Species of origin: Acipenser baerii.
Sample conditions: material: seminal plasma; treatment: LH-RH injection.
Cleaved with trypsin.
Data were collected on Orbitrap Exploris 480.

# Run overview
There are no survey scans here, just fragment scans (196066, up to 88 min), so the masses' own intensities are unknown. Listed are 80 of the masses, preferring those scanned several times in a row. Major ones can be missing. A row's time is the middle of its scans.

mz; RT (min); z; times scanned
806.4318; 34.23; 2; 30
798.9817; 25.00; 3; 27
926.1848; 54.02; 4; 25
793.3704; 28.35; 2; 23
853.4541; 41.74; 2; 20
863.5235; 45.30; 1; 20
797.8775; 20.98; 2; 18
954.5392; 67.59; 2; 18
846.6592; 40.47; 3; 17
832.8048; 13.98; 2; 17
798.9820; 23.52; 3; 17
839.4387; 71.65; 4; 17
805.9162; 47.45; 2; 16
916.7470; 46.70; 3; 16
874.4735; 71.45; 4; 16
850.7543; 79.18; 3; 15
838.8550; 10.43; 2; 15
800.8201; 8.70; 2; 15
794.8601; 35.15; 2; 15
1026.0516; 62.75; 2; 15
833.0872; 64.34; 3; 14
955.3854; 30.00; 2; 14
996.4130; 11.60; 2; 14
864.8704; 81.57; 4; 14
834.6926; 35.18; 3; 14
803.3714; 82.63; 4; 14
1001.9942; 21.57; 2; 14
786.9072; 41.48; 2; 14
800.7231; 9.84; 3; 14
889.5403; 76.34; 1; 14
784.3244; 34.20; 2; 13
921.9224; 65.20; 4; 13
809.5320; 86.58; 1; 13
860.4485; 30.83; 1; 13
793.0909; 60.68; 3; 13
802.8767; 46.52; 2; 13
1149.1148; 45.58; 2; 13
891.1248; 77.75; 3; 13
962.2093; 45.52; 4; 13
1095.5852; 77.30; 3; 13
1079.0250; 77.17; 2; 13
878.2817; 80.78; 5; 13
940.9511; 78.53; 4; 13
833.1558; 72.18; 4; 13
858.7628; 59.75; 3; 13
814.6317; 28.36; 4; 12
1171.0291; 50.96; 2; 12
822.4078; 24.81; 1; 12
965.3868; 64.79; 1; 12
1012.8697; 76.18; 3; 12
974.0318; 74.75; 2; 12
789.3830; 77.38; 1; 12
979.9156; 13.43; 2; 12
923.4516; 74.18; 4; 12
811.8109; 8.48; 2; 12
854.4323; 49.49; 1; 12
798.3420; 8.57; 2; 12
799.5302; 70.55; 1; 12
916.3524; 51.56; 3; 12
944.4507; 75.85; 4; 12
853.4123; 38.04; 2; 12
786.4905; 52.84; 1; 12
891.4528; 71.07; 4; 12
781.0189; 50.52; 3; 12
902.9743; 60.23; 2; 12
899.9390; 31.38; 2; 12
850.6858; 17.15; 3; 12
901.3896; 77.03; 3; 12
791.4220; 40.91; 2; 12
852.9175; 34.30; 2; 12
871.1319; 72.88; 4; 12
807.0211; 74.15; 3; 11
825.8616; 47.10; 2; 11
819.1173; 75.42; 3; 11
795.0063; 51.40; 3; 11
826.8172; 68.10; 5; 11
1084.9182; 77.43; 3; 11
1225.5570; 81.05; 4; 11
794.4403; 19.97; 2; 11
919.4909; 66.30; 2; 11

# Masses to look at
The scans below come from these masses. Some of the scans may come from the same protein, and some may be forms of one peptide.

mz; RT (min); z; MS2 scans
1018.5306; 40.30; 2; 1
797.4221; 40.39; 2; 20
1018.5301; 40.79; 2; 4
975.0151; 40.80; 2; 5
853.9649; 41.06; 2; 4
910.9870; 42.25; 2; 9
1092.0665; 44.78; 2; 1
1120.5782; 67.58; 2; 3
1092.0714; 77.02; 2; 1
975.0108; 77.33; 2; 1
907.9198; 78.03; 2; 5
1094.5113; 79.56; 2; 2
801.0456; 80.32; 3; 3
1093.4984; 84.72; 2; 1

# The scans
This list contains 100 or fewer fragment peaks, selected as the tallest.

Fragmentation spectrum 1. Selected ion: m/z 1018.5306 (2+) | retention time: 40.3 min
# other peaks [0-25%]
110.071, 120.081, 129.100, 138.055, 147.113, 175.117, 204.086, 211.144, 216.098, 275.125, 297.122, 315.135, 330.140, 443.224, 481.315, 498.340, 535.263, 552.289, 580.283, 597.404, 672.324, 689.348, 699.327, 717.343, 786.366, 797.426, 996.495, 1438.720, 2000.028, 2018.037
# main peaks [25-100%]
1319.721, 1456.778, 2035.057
Call: SQNLHHSTYEELVPLIR, 0.99
Source protein: Serum albumin 2 (EOD39_11471, A0A662YVA5, Acipenser ruthenus)
Peak identities: 1456.778 y12 | 1319.721 y11 | 498.340 y4 | 580.283 b5 | 797.426 y13^2+ | 552.289 a5 | 717.343 b6 | 175.117 y1 | 110.071 imm(H) | 330.140 b3 | 216.098 b2 | 689.348 a6 | 443.224 b4 | 481.315 y4-NH3 | 597.404 y5 | 275.125 internal HH | 699.327 b6-H2O | 786.366 b7-H2O | 211.144 internal PL

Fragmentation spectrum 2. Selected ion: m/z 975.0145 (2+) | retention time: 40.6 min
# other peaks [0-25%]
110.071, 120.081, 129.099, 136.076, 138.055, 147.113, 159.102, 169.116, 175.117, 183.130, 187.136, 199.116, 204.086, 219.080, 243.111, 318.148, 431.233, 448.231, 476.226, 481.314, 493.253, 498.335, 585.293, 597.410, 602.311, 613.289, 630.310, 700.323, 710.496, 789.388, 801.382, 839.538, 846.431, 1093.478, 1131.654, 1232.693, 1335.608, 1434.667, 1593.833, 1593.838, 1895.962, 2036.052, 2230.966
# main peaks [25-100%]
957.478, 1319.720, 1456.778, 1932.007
Against scan 1, the neutral mass is about 87.03 Da lighter. Recurring here: that scan's y1, y4, y5, y11 and y12. Shifted by that mass: scan 1's b3 to 243.111 (b2 here), b5 to 493.253 (b4 here), b6 to 630.310 (b5 here).
Call: QNLHHSTYEELVPLIR, 0.99
Source protein: Serum albumin 2 (EOD39_11471, A0A662YVA5, Acipenser ruthenus)
Peak identities: 1456.778 y12 | 1319.720 y11 | 498.335 y4 | 175.117 y1 | 110.071 imm(H) | 1593.838 y13 | 1232.693 y10 | 476.226 b4-NH3 | 1434.667 b12-NH3 | 1131.654 y9 | 493.253 b4 | 613.289 b5-NH3 | 630.310 b5 | 136.076 imm(Y) | 1335.608 b11-NH3 | 243.111 b2 | 839.538 y7 | 597.410 y5 | 710.496 y6 | 481.314 y4-NH3 | 1093.478 b9-NH3 | 700.323 b6-NH3

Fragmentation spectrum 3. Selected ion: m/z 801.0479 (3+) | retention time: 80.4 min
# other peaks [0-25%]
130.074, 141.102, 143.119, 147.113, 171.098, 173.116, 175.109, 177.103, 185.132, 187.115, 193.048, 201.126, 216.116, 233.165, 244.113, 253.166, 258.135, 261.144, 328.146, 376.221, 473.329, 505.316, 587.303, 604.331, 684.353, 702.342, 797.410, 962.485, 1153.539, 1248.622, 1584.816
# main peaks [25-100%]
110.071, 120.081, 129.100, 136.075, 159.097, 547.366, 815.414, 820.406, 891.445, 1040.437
Call: SKEELDLFQSAIC(+45.99)ASEEVTQK, 0.99
Source protein: Serum albumin 2 (EOD39_11471, A0A662YVA5, Acipenser ruthenus)
Peak identities: 120.081 imm(F) | 1040.437 y9 | 820.406 y7 | 891.445 y8 | 815.414 b7 | 376.221 y3 | 962.485 b8 | 147.113 y1 | 1153.539 y10 | 1248.622 b11 | 702.342 b6 | 587.303 b5 | 604.331 y5 | 797.410 b7-H2O | 328.146 b3-NH3

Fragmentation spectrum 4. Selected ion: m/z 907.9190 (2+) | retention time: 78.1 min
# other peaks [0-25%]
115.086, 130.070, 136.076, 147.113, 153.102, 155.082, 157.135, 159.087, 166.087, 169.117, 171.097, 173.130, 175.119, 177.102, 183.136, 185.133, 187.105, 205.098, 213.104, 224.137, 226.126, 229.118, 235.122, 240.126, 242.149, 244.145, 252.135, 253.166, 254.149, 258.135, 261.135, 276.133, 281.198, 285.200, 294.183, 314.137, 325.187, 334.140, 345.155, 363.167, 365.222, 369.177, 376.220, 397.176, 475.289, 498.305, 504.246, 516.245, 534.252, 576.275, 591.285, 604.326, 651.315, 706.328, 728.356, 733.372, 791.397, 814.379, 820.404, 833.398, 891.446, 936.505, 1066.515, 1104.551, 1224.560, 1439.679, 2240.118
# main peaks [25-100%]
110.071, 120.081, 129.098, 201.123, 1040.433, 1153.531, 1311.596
Compared with scan 3, the neutral mass is about 586.30 Da lighter. Shared peaks include scan 3's y1, y3, y5, y7, y8, y9 and y10. Moved by the same mass: that scan's b7 to 229.118 (b2 here).
Call: DLFQSAIC(+45.99)ASEEVTQK, 0.99
Source protein: Serum albumin 2 (EOD39_11471, A0A662YVA5, Acipenser ruthenus)
Peak identities: 120.081 imm(F) | 1040.433 y9 | 201.123 a2 | 1311.596 y12 | 1153.531 y10 | 229.118 b2 | 147.113 y1 | 276.133 internal FQ | 1224.560 y11 | 820.404 y7 | 891.446 y8 | 376.220 y3 | 604.326 y5 | 591.285 b5 | 475.289 y4 | 733.372 y6 | 363.167 internal FQS | 504.246 b4 | 345.155 internal FQS-H2O

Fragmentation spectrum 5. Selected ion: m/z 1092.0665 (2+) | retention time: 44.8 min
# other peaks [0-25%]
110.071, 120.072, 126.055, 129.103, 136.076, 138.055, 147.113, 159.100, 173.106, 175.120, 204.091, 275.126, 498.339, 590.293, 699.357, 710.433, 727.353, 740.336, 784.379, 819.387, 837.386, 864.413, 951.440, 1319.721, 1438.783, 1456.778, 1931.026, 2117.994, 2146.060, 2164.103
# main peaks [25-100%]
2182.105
Relative to scan 1, this peptide measures about 147.07 Da heavier. Shared peaks include that scan's y1, y4, y11 and y12. Moved by the same mass: scan 1's b4 to 590.293 (b5 here), b5 to 727.353 (b6 here), b6 to 864.413 (b7 here).
Call: FSQNLHHSTYEELVPLIR, 0.90
Source protein: Serum albumin 2 (EOD39_11471, A0A662YVA5, Acipenser ruthenus)
Peak identities: 1456.778 y12 | 1319.721 y11 | 498.339 y4 | 727.353 b6 | 175.120 y1 | 864.413 b7 | 699.357 a6 | 110.071 imm(H) | 590.293 b5 | 951.440 b8 | 1931.026 y16-H2O | 136.076 imm(Y)

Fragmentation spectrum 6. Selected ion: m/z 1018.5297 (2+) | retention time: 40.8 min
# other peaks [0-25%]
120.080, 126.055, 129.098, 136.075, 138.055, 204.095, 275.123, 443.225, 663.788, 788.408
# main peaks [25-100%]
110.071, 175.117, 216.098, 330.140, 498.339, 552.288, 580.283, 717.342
Same precursor as scan 1. The peaks in common include that scan's b2, b3, b4, b5, b6, y1 and y4.
Call: SQNLHHSTYEELVPLIR, 0.99
Source protein: Serum albumin 2 (EOD39_11471, A0A662YVA5, Acipenser ruthenus)
Peak identities: 498.339 y4 | 580.283 b5 | 717.342 b6 | 552.288 a5 | 175.117 y1 | 110.071 imm(H) | 216.098 b2 | 330.140 b3 | 443.225 b4 | 275.123 internal HH | 663.788 b11^2+ | 136.075 imm(Y)

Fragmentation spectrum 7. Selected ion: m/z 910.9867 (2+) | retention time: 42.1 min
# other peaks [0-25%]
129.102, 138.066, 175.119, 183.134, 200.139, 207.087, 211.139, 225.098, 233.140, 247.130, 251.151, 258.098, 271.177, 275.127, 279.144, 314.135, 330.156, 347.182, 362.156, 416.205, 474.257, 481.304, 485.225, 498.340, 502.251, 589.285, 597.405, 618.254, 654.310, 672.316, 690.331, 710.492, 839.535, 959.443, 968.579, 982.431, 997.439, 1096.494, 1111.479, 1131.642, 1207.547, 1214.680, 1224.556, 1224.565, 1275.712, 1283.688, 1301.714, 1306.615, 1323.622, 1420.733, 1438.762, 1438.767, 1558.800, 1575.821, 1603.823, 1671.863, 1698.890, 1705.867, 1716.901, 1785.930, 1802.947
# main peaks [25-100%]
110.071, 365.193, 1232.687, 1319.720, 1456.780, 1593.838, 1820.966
Compared with scan 2, the neutral mass is about 128.06 Da lighter. Recurring here: scan 2's y5, y6, y7, y9, y10, y11, y12 and y13. Shifted by that mass: that scan's b4 to 365.193 (b3 here), b5 to 502.251 (b4 here).
Call: NLHHSTYEELVPLIR, 0.99
Source protein: Serum albumin 2 (EOD39_11471, A0A662YVA5, Acipenser ruthenus)
Peak identities: 1456.780 y12 | 1319.720 y11 | 1820.966 precursor | 110.071 imm(H) | 1593.838 y13 | 365.193 b3 | 1232.687 y10 | 498.340 y4 | 347.182 b3-H2O | 1131.642 y9 | 275.127 internal HH | 1575.821 y13-H2O | 502.251 b4 | 968.579 y8 | 175.119 y1 | 839.535 y7 | 1438.767 y12-H2O | 474.257 a4 | 710.492 y6 | 1323.622 b11 | 597.405 y5 | 1301.714 y11-H2O | 1224.565 b10 | 589.285 b5 | 1111.479 b9 | 247.130 internal HH-CO | 225.098 internal HS | 200.139 a2 | 672.316 b6-H2O | 485.225 b4-NH3 | 982.431 b8 | 1214.680 y10-H2O | 1306.615 b11-NH3 | 690.331 b6 | 271.177 y2-NH3 | 1207.547 b10-NH3 | 362.156 internal HHS | 251.151 internal LH | 207.087 internal HS-H2O

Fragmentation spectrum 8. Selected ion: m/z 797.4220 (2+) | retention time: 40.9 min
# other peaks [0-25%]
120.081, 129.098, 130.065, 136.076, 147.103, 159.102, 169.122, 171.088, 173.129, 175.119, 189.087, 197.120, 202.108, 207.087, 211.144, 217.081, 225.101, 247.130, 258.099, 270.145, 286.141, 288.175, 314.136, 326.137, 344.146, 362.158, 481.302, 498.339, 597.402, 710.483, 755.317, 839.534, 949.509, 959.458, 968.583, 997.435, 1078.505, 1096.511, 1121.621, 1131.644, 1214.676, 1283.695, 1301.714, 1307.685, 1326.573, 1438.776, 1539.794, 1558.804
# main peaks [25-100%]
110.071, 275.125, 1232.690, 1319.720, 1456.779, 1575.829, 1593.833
Compared with scan 7, this peptide measures about 227.13 Da lighter. Shared peaks include scan 7's y5, y6, y7, y8, y9, y10, y11 and y12. Shifted by that mass: that scan's b4 to 275.125 (b2 here), b5 to 362.158 (b3 here), b8 to 755.317 (b6 here), b10 to 997.435 (b8 here), b11 to 1096.511 (b9 here).
Call: HHSTYEELVPLIR, 0.99
Source protein: Serum albumin 2 (EOD39_11471, A0A662YVA5, Acipenser ruthenus)
Peak identities: 1319.720 y11 | 1593.833 precursor | 275.125 b2 | 1456.779 y12 | 110.071 imm(H) | 1232.690 y10 | 1438.776 y12-H2O | 498.339 y4 | 1131.644 y9 | 968.583 y8 | 1301.714 y11-H2O | 839.534 y7 | 247.130 a2 | 175.119 y1 | 710.483 y6 | 1096.511 b9 | 597.402 y5 | 997.435 b8 | 1214.676 y10-H2O | 136.076 imm(Y) | 362.158 b3 | 755.317 b6 | 1078.505 b9-H2O | 189.087 internal ST | 211.144 internal PL | 344.146 b3-H2O

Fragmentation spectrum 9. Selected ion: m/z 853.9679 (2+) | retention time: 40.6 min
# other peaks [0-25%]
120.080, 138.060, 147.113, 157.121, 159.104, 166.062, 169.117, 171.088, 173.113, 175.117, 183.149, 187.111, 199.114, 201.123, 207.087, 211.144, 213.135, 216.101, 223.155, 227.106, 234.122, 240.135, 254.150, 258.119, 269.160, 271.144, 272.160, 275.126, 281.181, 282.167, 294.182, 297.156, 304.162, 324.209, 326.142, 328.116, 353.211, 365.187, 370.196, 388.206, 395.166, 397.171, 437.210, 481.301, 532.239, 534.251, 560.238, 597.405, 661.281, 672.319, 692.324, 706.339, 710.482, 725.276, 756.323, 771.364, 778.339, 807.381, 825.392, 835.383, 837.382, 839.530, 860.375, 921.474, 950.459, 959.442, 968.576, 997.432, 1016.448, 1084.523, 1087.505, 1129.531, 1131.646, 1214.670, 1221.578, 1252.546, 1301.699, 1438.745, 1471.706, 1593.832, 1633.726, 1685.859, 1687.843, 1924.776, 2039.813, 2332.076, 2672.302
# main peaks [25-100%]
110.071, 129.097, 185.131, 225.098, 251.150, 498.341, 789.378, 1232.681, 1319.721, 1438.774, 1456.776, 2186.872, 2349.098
Compared with scan 8, this peptide measures about 113.09 Da heavier. Recurring here: that scan's y5, y6, y7, y8, y9, y10, y11 and y12.
Call: LHHSTYEELVPLIR, 0.99
Source protein: Serum albumin 2 (EOD39_11471, A0A662YVA5, Acipenser ruthenus)
Peak identities: 1456.776 y12 | 1319.721 y11 | 110.071 imm(H) | 1232.681 y10 | 251.150 b2 | 498.341 y4 | 1438.774 y12-H2O | 175.117 y1 | 388.206 b3 | 1131.646 y9 | 968.576 y8 | 1593.832 y13 | 710.482 y6 | 839.530 y7 | 370.196 b3-H2O | 597.405 y5 | 223.155 a2 | 1301.699 y11-H2O | 1214.670 y10-H2O | 997.432 b8 | 326.142 internal HST

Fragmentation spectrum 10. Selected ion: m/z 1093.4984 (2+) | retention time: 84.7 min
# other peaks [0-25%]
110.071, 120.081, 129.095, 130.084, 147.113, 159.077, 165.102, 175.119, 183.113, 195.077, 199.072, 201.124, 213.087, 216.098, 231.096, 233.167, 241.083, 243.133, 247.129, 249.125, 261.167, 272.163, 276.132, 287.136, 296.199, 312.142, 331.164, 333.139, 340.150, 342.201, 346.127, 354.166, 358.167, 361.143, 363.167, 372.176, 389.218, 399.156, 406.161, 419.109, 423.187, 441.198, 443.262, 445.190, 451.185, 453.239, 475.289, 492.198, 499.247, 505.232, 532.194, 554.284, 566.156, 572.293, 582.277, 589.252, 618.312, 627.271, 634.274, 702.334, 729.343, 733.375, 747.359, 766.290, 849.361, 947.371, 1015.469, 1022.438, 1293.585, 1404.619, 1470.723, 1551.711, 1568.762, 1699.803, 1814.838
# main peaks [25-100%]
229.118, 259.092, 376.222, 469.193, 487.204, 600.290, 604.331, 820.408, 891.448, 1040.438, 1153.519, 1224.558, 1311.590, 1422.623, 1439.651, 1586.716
Compared with scan 3, the neutral mass is about 215.14 Da lighter. Shared peaks include scan 3's y1, y3, y5, y7, y8, y9 and y10. Moved by the same mass: scan 3's b6 to 487.204 (b4 here), b8 to 747.359 (b6 here).
Call: EELDLFQSAIC(+45.99)ASEEVTQK, 0.99
Source protein: Serum albumin 2 (EOD39_11471, A0A662YVA5, Acipenser ruthenus)
Peak identities: 1311.590 y12 | 1040.438 y9 | 469.193 b4-H2O | 1586.716 y14 | 1153.519 y10 | 1439.651 y13 | 1224.558 y11 | 487.204 b4 | 259.092 b2 | 1422.623 y13-NH3 | 376.222 y3 | 820.408 y7 | 229.118 internal LD | 891.448 y8 | 604.331 y5 | 600.290 b5 | 354.166 b3-H2O | 582.277 b5-H2O | 475.289 y4 | 120.081 imm(F) | 572.293 a5 | 747.359 b6 | 733.375 y6 | 241.083 b2-H2O | 231.096 a2 | 1293.585 y12-H2O | 201.124 internal VT | 276.132 internal FQ | 342.201 internal LDL | 372.176 b3 | 1699.803 y15 | 147.113 y1 | 729.343 b6-H2O | 243.133 internal EL | 1022.438 y9-H2O | 346.127 internal SEE | 1814.838 y16 | 389.218 internal LFQ | 1015.469 b9-H2O | 216.098 internal QS | 445.190 internal SEEV | 363.167 internal FQS | 287.136 internal QSA | 183.113 internal VT-H2O | 272.163 internal SAI | 159.077 internal SA

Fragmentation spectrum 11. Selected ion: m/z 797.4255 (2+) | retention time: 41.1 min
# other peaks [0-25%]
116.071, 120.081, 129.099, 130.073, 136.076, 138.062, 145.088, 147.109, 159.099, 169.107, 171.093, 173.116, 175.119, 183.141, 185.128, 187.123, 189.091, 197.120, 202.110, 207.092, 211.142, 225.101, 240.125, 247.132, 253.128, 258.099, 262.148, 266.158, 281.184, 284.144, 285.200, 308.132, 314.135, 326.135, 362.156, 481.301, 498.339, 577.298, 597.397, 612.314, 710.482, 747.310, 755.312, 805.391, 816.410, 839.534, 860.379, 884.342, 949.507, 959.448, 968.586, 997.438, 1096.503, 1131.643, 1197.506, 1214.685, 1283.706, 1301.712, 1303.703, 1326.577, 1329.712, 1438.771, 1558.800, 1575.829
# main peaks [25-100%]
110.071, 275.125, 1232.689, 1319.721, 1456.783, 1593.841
Same precursor as scan 8 and at about the same time. Recurring here: scan 8's y1, y4, y7, y8, y9, y10, y11 and y12.
Call: HHSTYEELVPLIR, 0.99
Source protein: Serum albumin 2 (EOD39_11471, A0A662YVA5, Acipenser ruthenus)
Peak identities: 1319.721 y11 | 110.071 imm(H) | 275.125 b2 | 1232.689 y10 | 1456.783 y12 | 1593.841 precursor | 498.339 y4 | 1131.643 y9 | 175.119 y1 | 1438.771 y12-H2O | 839.534 y7 | 968.586 y8 | 1301.712 y11-H2O | 136.076 imm(Y) | 247.132 a2 | 1096.503 b9 | 1214.685 y10-H2O | 997.438 b8 | 884.342 b7 | 362.156 b3 | 755.312 b6

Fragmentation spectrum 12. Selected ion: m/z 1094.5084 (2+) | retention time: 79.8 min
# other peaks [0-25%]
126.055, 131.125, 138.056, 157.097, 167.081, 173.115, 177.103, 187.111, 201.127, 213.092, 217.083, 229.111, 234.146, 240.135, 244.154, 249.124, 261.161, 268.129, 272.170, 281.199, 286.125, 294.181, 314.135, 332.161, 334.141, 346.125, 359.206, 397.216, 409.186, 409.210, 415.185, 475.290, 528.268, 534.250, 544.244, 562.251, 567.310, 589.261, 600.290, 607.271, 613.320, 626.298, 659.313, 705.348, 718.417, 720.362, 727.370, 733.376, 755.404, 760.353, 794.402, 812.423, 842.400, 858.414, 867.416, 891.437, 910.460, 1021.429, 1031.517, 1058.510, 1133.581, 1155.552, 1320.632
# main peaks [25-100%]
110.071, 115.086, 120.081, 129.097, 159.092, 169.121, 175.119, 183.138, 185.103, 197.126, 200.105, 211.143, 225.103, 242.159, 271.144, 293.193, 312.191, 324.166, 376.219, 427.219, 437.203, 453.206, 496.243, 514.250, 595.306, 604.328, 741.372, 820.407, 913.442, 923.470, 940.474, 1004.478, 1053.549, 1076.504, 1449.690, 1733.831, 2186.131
Call: EELDLFQSAIC(+45.99)ASEEVTQK with an M+2 precursor, 0.75
Source protein: Serum albumin 2 (EOD39_11471, A0A662YVA5, Acipenser ruthenus), if the peptide is right
Peak identities: 120.081 imm(F) | 820.407 y7 | 376.219 y3 | 604.328 y5 | 891.437 y8 | 733.376 y6 | 475.290 y4 | 600.290 b5

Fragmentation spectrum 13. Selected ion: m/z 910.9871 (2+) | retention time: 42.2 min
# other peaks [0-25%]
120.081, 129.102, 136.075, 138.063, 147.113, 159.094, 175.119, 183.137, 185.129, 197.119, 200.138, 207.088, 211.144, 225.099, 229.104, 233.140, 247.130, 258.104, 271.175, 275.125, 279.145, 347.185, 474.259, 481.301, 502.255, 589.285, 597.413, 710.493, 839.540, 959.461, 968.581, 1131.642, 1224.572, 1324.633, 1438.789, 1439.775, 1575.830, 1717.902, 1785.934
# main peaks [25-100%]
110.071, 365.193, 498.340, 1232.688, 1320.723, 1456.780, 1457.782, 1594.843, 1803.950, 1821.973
The same precursor as scan 7 and at about the same time. The peaks in common include that scan's y4, y5, y6, y7, y8, y9, y10 and y12.
Call: NLHHSTYEELVPLIR, 0.99
Source protein: Serum albumin 2 (EOD39_11471, A0A662YVA5, Acipenser ruthenus)
Peak identities: 110.071 imm(H) | 365.193 b3 | 1232.688 y10 | 1456.780 y12 | 498.340 y4 | 347.185 b3-H2O | 1131.642 y9 | 275.125 internal HH | 502.255 b4 | 175.119 y1 | 1575.830 y13-H2O | 968.581 y8 | 839.540 y7 | 710.493 y6 | 474.259 a4 | 1224.572 b10 | 200.138 a2 | 225.099 internal HS | 589.285 b5 | 597.413 y5 | 247.130 internal HH-CO | 136.075 imm(Y) | 211.144 internal PL | 207.088 internal HS-H2O | 271.175 y2-NH3

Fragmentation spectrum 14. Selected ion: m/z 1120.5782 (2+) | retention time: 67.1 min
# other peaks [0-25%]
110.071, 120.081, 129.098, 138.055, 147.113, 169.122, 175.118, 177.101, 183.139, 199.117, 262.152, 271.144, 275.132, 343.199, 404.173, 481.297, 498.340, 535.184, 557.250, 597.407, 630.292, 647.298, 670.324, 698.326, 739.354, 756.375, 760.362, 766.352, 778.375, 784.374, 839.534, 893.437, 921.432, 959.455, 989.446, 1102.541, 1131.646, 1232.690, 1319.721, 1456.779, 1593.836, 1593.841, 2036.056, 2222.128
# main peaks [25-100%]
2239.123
Against scan 5, this peptide measures about 57.02 Da heavier. Recurring here: that scan's y1, y4, y11 and y12. Moved by the same mass: that scan's b6 to 784.374 (b7 here), b7 to 921.432 (b8 here).
Call: GFSQNLHHSTYEELVPLIR, 0.99
Source protein: Serum albumin 2 (EOD39_11471, A0A662YVA5, Acipenser ruthenus)
Peak identities: 1456.779 y12 | 1319.721 y11 | 1593.836 y13 | 498.340 y4 | 784.374 b7 | 175.118 y1 | 756.375 a7 | 1232.690 y10 | 110.071 imm(H) | 921.432 b8 | 893.437 a8 | 2036.056 y17 | 120.081 imm(F) | 1131.646 y9 | 839.534 y7 | 630.292 b6-NH3 | 597.407 y5 | 177.101 a2

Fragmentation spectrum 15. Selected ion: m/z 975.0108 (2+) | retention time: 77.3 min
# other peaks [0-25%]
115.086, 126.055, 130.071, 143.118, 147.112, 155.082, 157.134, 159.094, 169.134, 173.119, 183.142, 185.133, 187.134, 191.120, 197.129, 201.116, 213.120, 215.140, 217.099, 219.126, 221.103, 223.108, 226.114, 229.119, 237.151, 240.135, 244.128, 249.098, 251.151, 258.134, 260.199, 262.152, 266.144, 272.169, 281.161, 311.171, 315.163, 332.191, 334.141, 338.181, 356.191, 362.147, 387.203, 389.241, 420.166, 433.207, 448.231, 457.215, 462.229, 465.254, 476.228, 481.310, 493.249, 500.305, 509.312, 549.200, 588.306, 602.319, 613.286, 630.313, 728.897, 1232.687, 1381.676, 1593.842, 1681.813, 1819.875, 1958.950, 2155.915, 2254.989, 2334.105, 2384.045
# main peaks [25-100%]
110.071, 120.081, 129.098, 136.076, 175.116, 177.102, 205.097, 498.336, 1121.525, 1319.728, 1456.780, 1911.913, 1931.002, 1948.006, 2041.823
The same precursor as scan 2, but 37 min later. The peaks in common include that scan's b4, b5, y1, y4, y10, y11, y12 and y13.
Call: QNLHHSTYEELVPLIR, 0.85
Source protein: Serum albumin 2 (EOD39_11471, A0A662YVA5, Acipenser ruthenus)
Peak identities: 1456.780 y12 | 1319.728 y11 | 110.071 imm(H) | 175.116 y1 | 498.336 y4 | 136.076 imm(Y) | 1232.687 y10 | 1593.842 y13 | 476.228 b4-NH3 | 728.897 y12^2+ | 613.286 b5-NH3 | 481.310 y4-NH3 | 356.191 b3 | 493.249 b4 | 630.313 b5 | 602.319 a5 | 338.181 b3-H2O | 465.254 a4

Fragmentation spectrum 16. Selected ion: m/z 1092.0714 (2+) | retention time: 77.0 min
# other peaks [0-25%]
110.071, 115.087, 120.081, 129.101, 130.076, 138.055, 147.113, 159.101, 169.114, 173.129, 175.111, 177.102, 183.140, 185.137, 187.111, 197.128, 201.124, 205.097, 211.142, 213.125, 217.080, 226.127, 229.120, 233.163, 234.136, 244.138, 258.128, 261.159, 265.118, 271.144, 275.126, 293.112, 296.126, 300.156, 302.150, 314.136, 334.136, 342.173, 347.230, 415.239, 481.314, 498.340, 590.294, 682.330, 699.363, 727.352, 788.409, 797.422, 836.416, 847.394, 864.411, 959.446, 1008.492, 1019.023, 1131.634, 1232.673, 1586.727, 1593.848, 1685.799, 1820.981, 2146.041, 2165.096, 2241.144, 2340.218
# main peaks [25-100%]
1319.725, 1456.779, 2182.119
The same precursor as scan 5, but 32 min later. The peaks in common include scan 5's b5, b6, b7, y4, y11 and y12.
Call: FSQNLHHSTYEELVPLIR, 0.90
Source protein: Serum albumin 2 (EOD39_11471, A0A662YVA5, Acipenser ruthenus)
Peak identities: 1456.779 y12 | 1319.725 y11 | 498.340 y4 | 1593.848 y13 | 727.352 b6 | 110.071 imm(H) | 120.081 imm(F) | 1232.673 y10 | 1131.634 y9 | 864.411 b7 | 1685.799 b14 | 797.422 y13^2+ | 836.416 a7 | 1820.981 y15 | 590.294 b5 | 1586.727 b13 | 481.314 y4-NH3 | 788.409 y13-H2O^2+ | 847.394 b7-NH3

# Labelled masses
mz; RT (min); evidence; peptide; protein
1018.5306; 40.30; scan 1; SQNLHHSTYEELVPLIR; Serum albumin 2 (A0A662YVA5)
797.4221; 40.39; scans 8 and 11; HHSTYEELVPLIR; Serum albumin 2 (A0A662YVA5)
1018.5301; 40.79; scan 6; SQNLHHSTYEELVPLIR; Serum albumin 2 (A0A662YVA5)
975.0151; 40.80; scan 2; QNLHHSTYEELVPLIR; Serum albumin 2 (A0A662YVA5)
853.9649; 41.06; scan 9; LHHSTYEELVPLIR; Serum albumin 2 (A0A662YVA5)
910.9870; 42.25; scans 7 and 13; NLHHSTYEELVPLIR; Serum albumin 2 (A0A662YVA5)
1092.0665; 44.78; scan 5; FSQNLHHSTYEELVPLIR; Serum albumin 2 (A0A662YVA5)
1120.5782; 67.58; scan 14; GFSQNLHHSTYEELVPLIR; Serum albumin 2 (A0A662YVA5)
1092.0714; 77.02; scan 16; FSQNLHHSTYEELVPLIR; Serum albumin 2 (A0A662YVA5)
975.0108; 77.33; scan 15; QNLHHSTYEELVPLIR; Serum albumin 2 (A0A662YVA5)
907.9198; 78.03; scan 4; DLFQSAIC(+45.99)ASEEVTQK; Serum albumin 2 (A0A662YVA5)
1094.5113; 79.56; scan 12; EELDLFQSAIC(+45.99)ASEEVTQK with an M+2 precursor (uncertain); Serum albumin 2 (A0A662YVA5), if the peptide is right
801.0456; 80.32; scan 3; SKEELDLFQSAIC(+45.99)ASEEVTQK; Serum albumin 2 (A0A662YVA5)
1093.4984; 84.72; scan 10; EELDLFQSAIC(+45.99)ASEEVTQK; Serum albumin 2 (A0A662YVA5)

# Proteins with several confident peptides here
- Scans 1, 2, 3, 4, 5, 6, 7, 8, 9, 10, 11, 13, 14, 15 and 16: 10 peptides of Serum albumin 2 (EOD39_11471, A0A662YVA5, Acipenser ruthenus). These scans cover residues 89-107 and 126-146 of its 690 residues. Scan 12 may belong here too.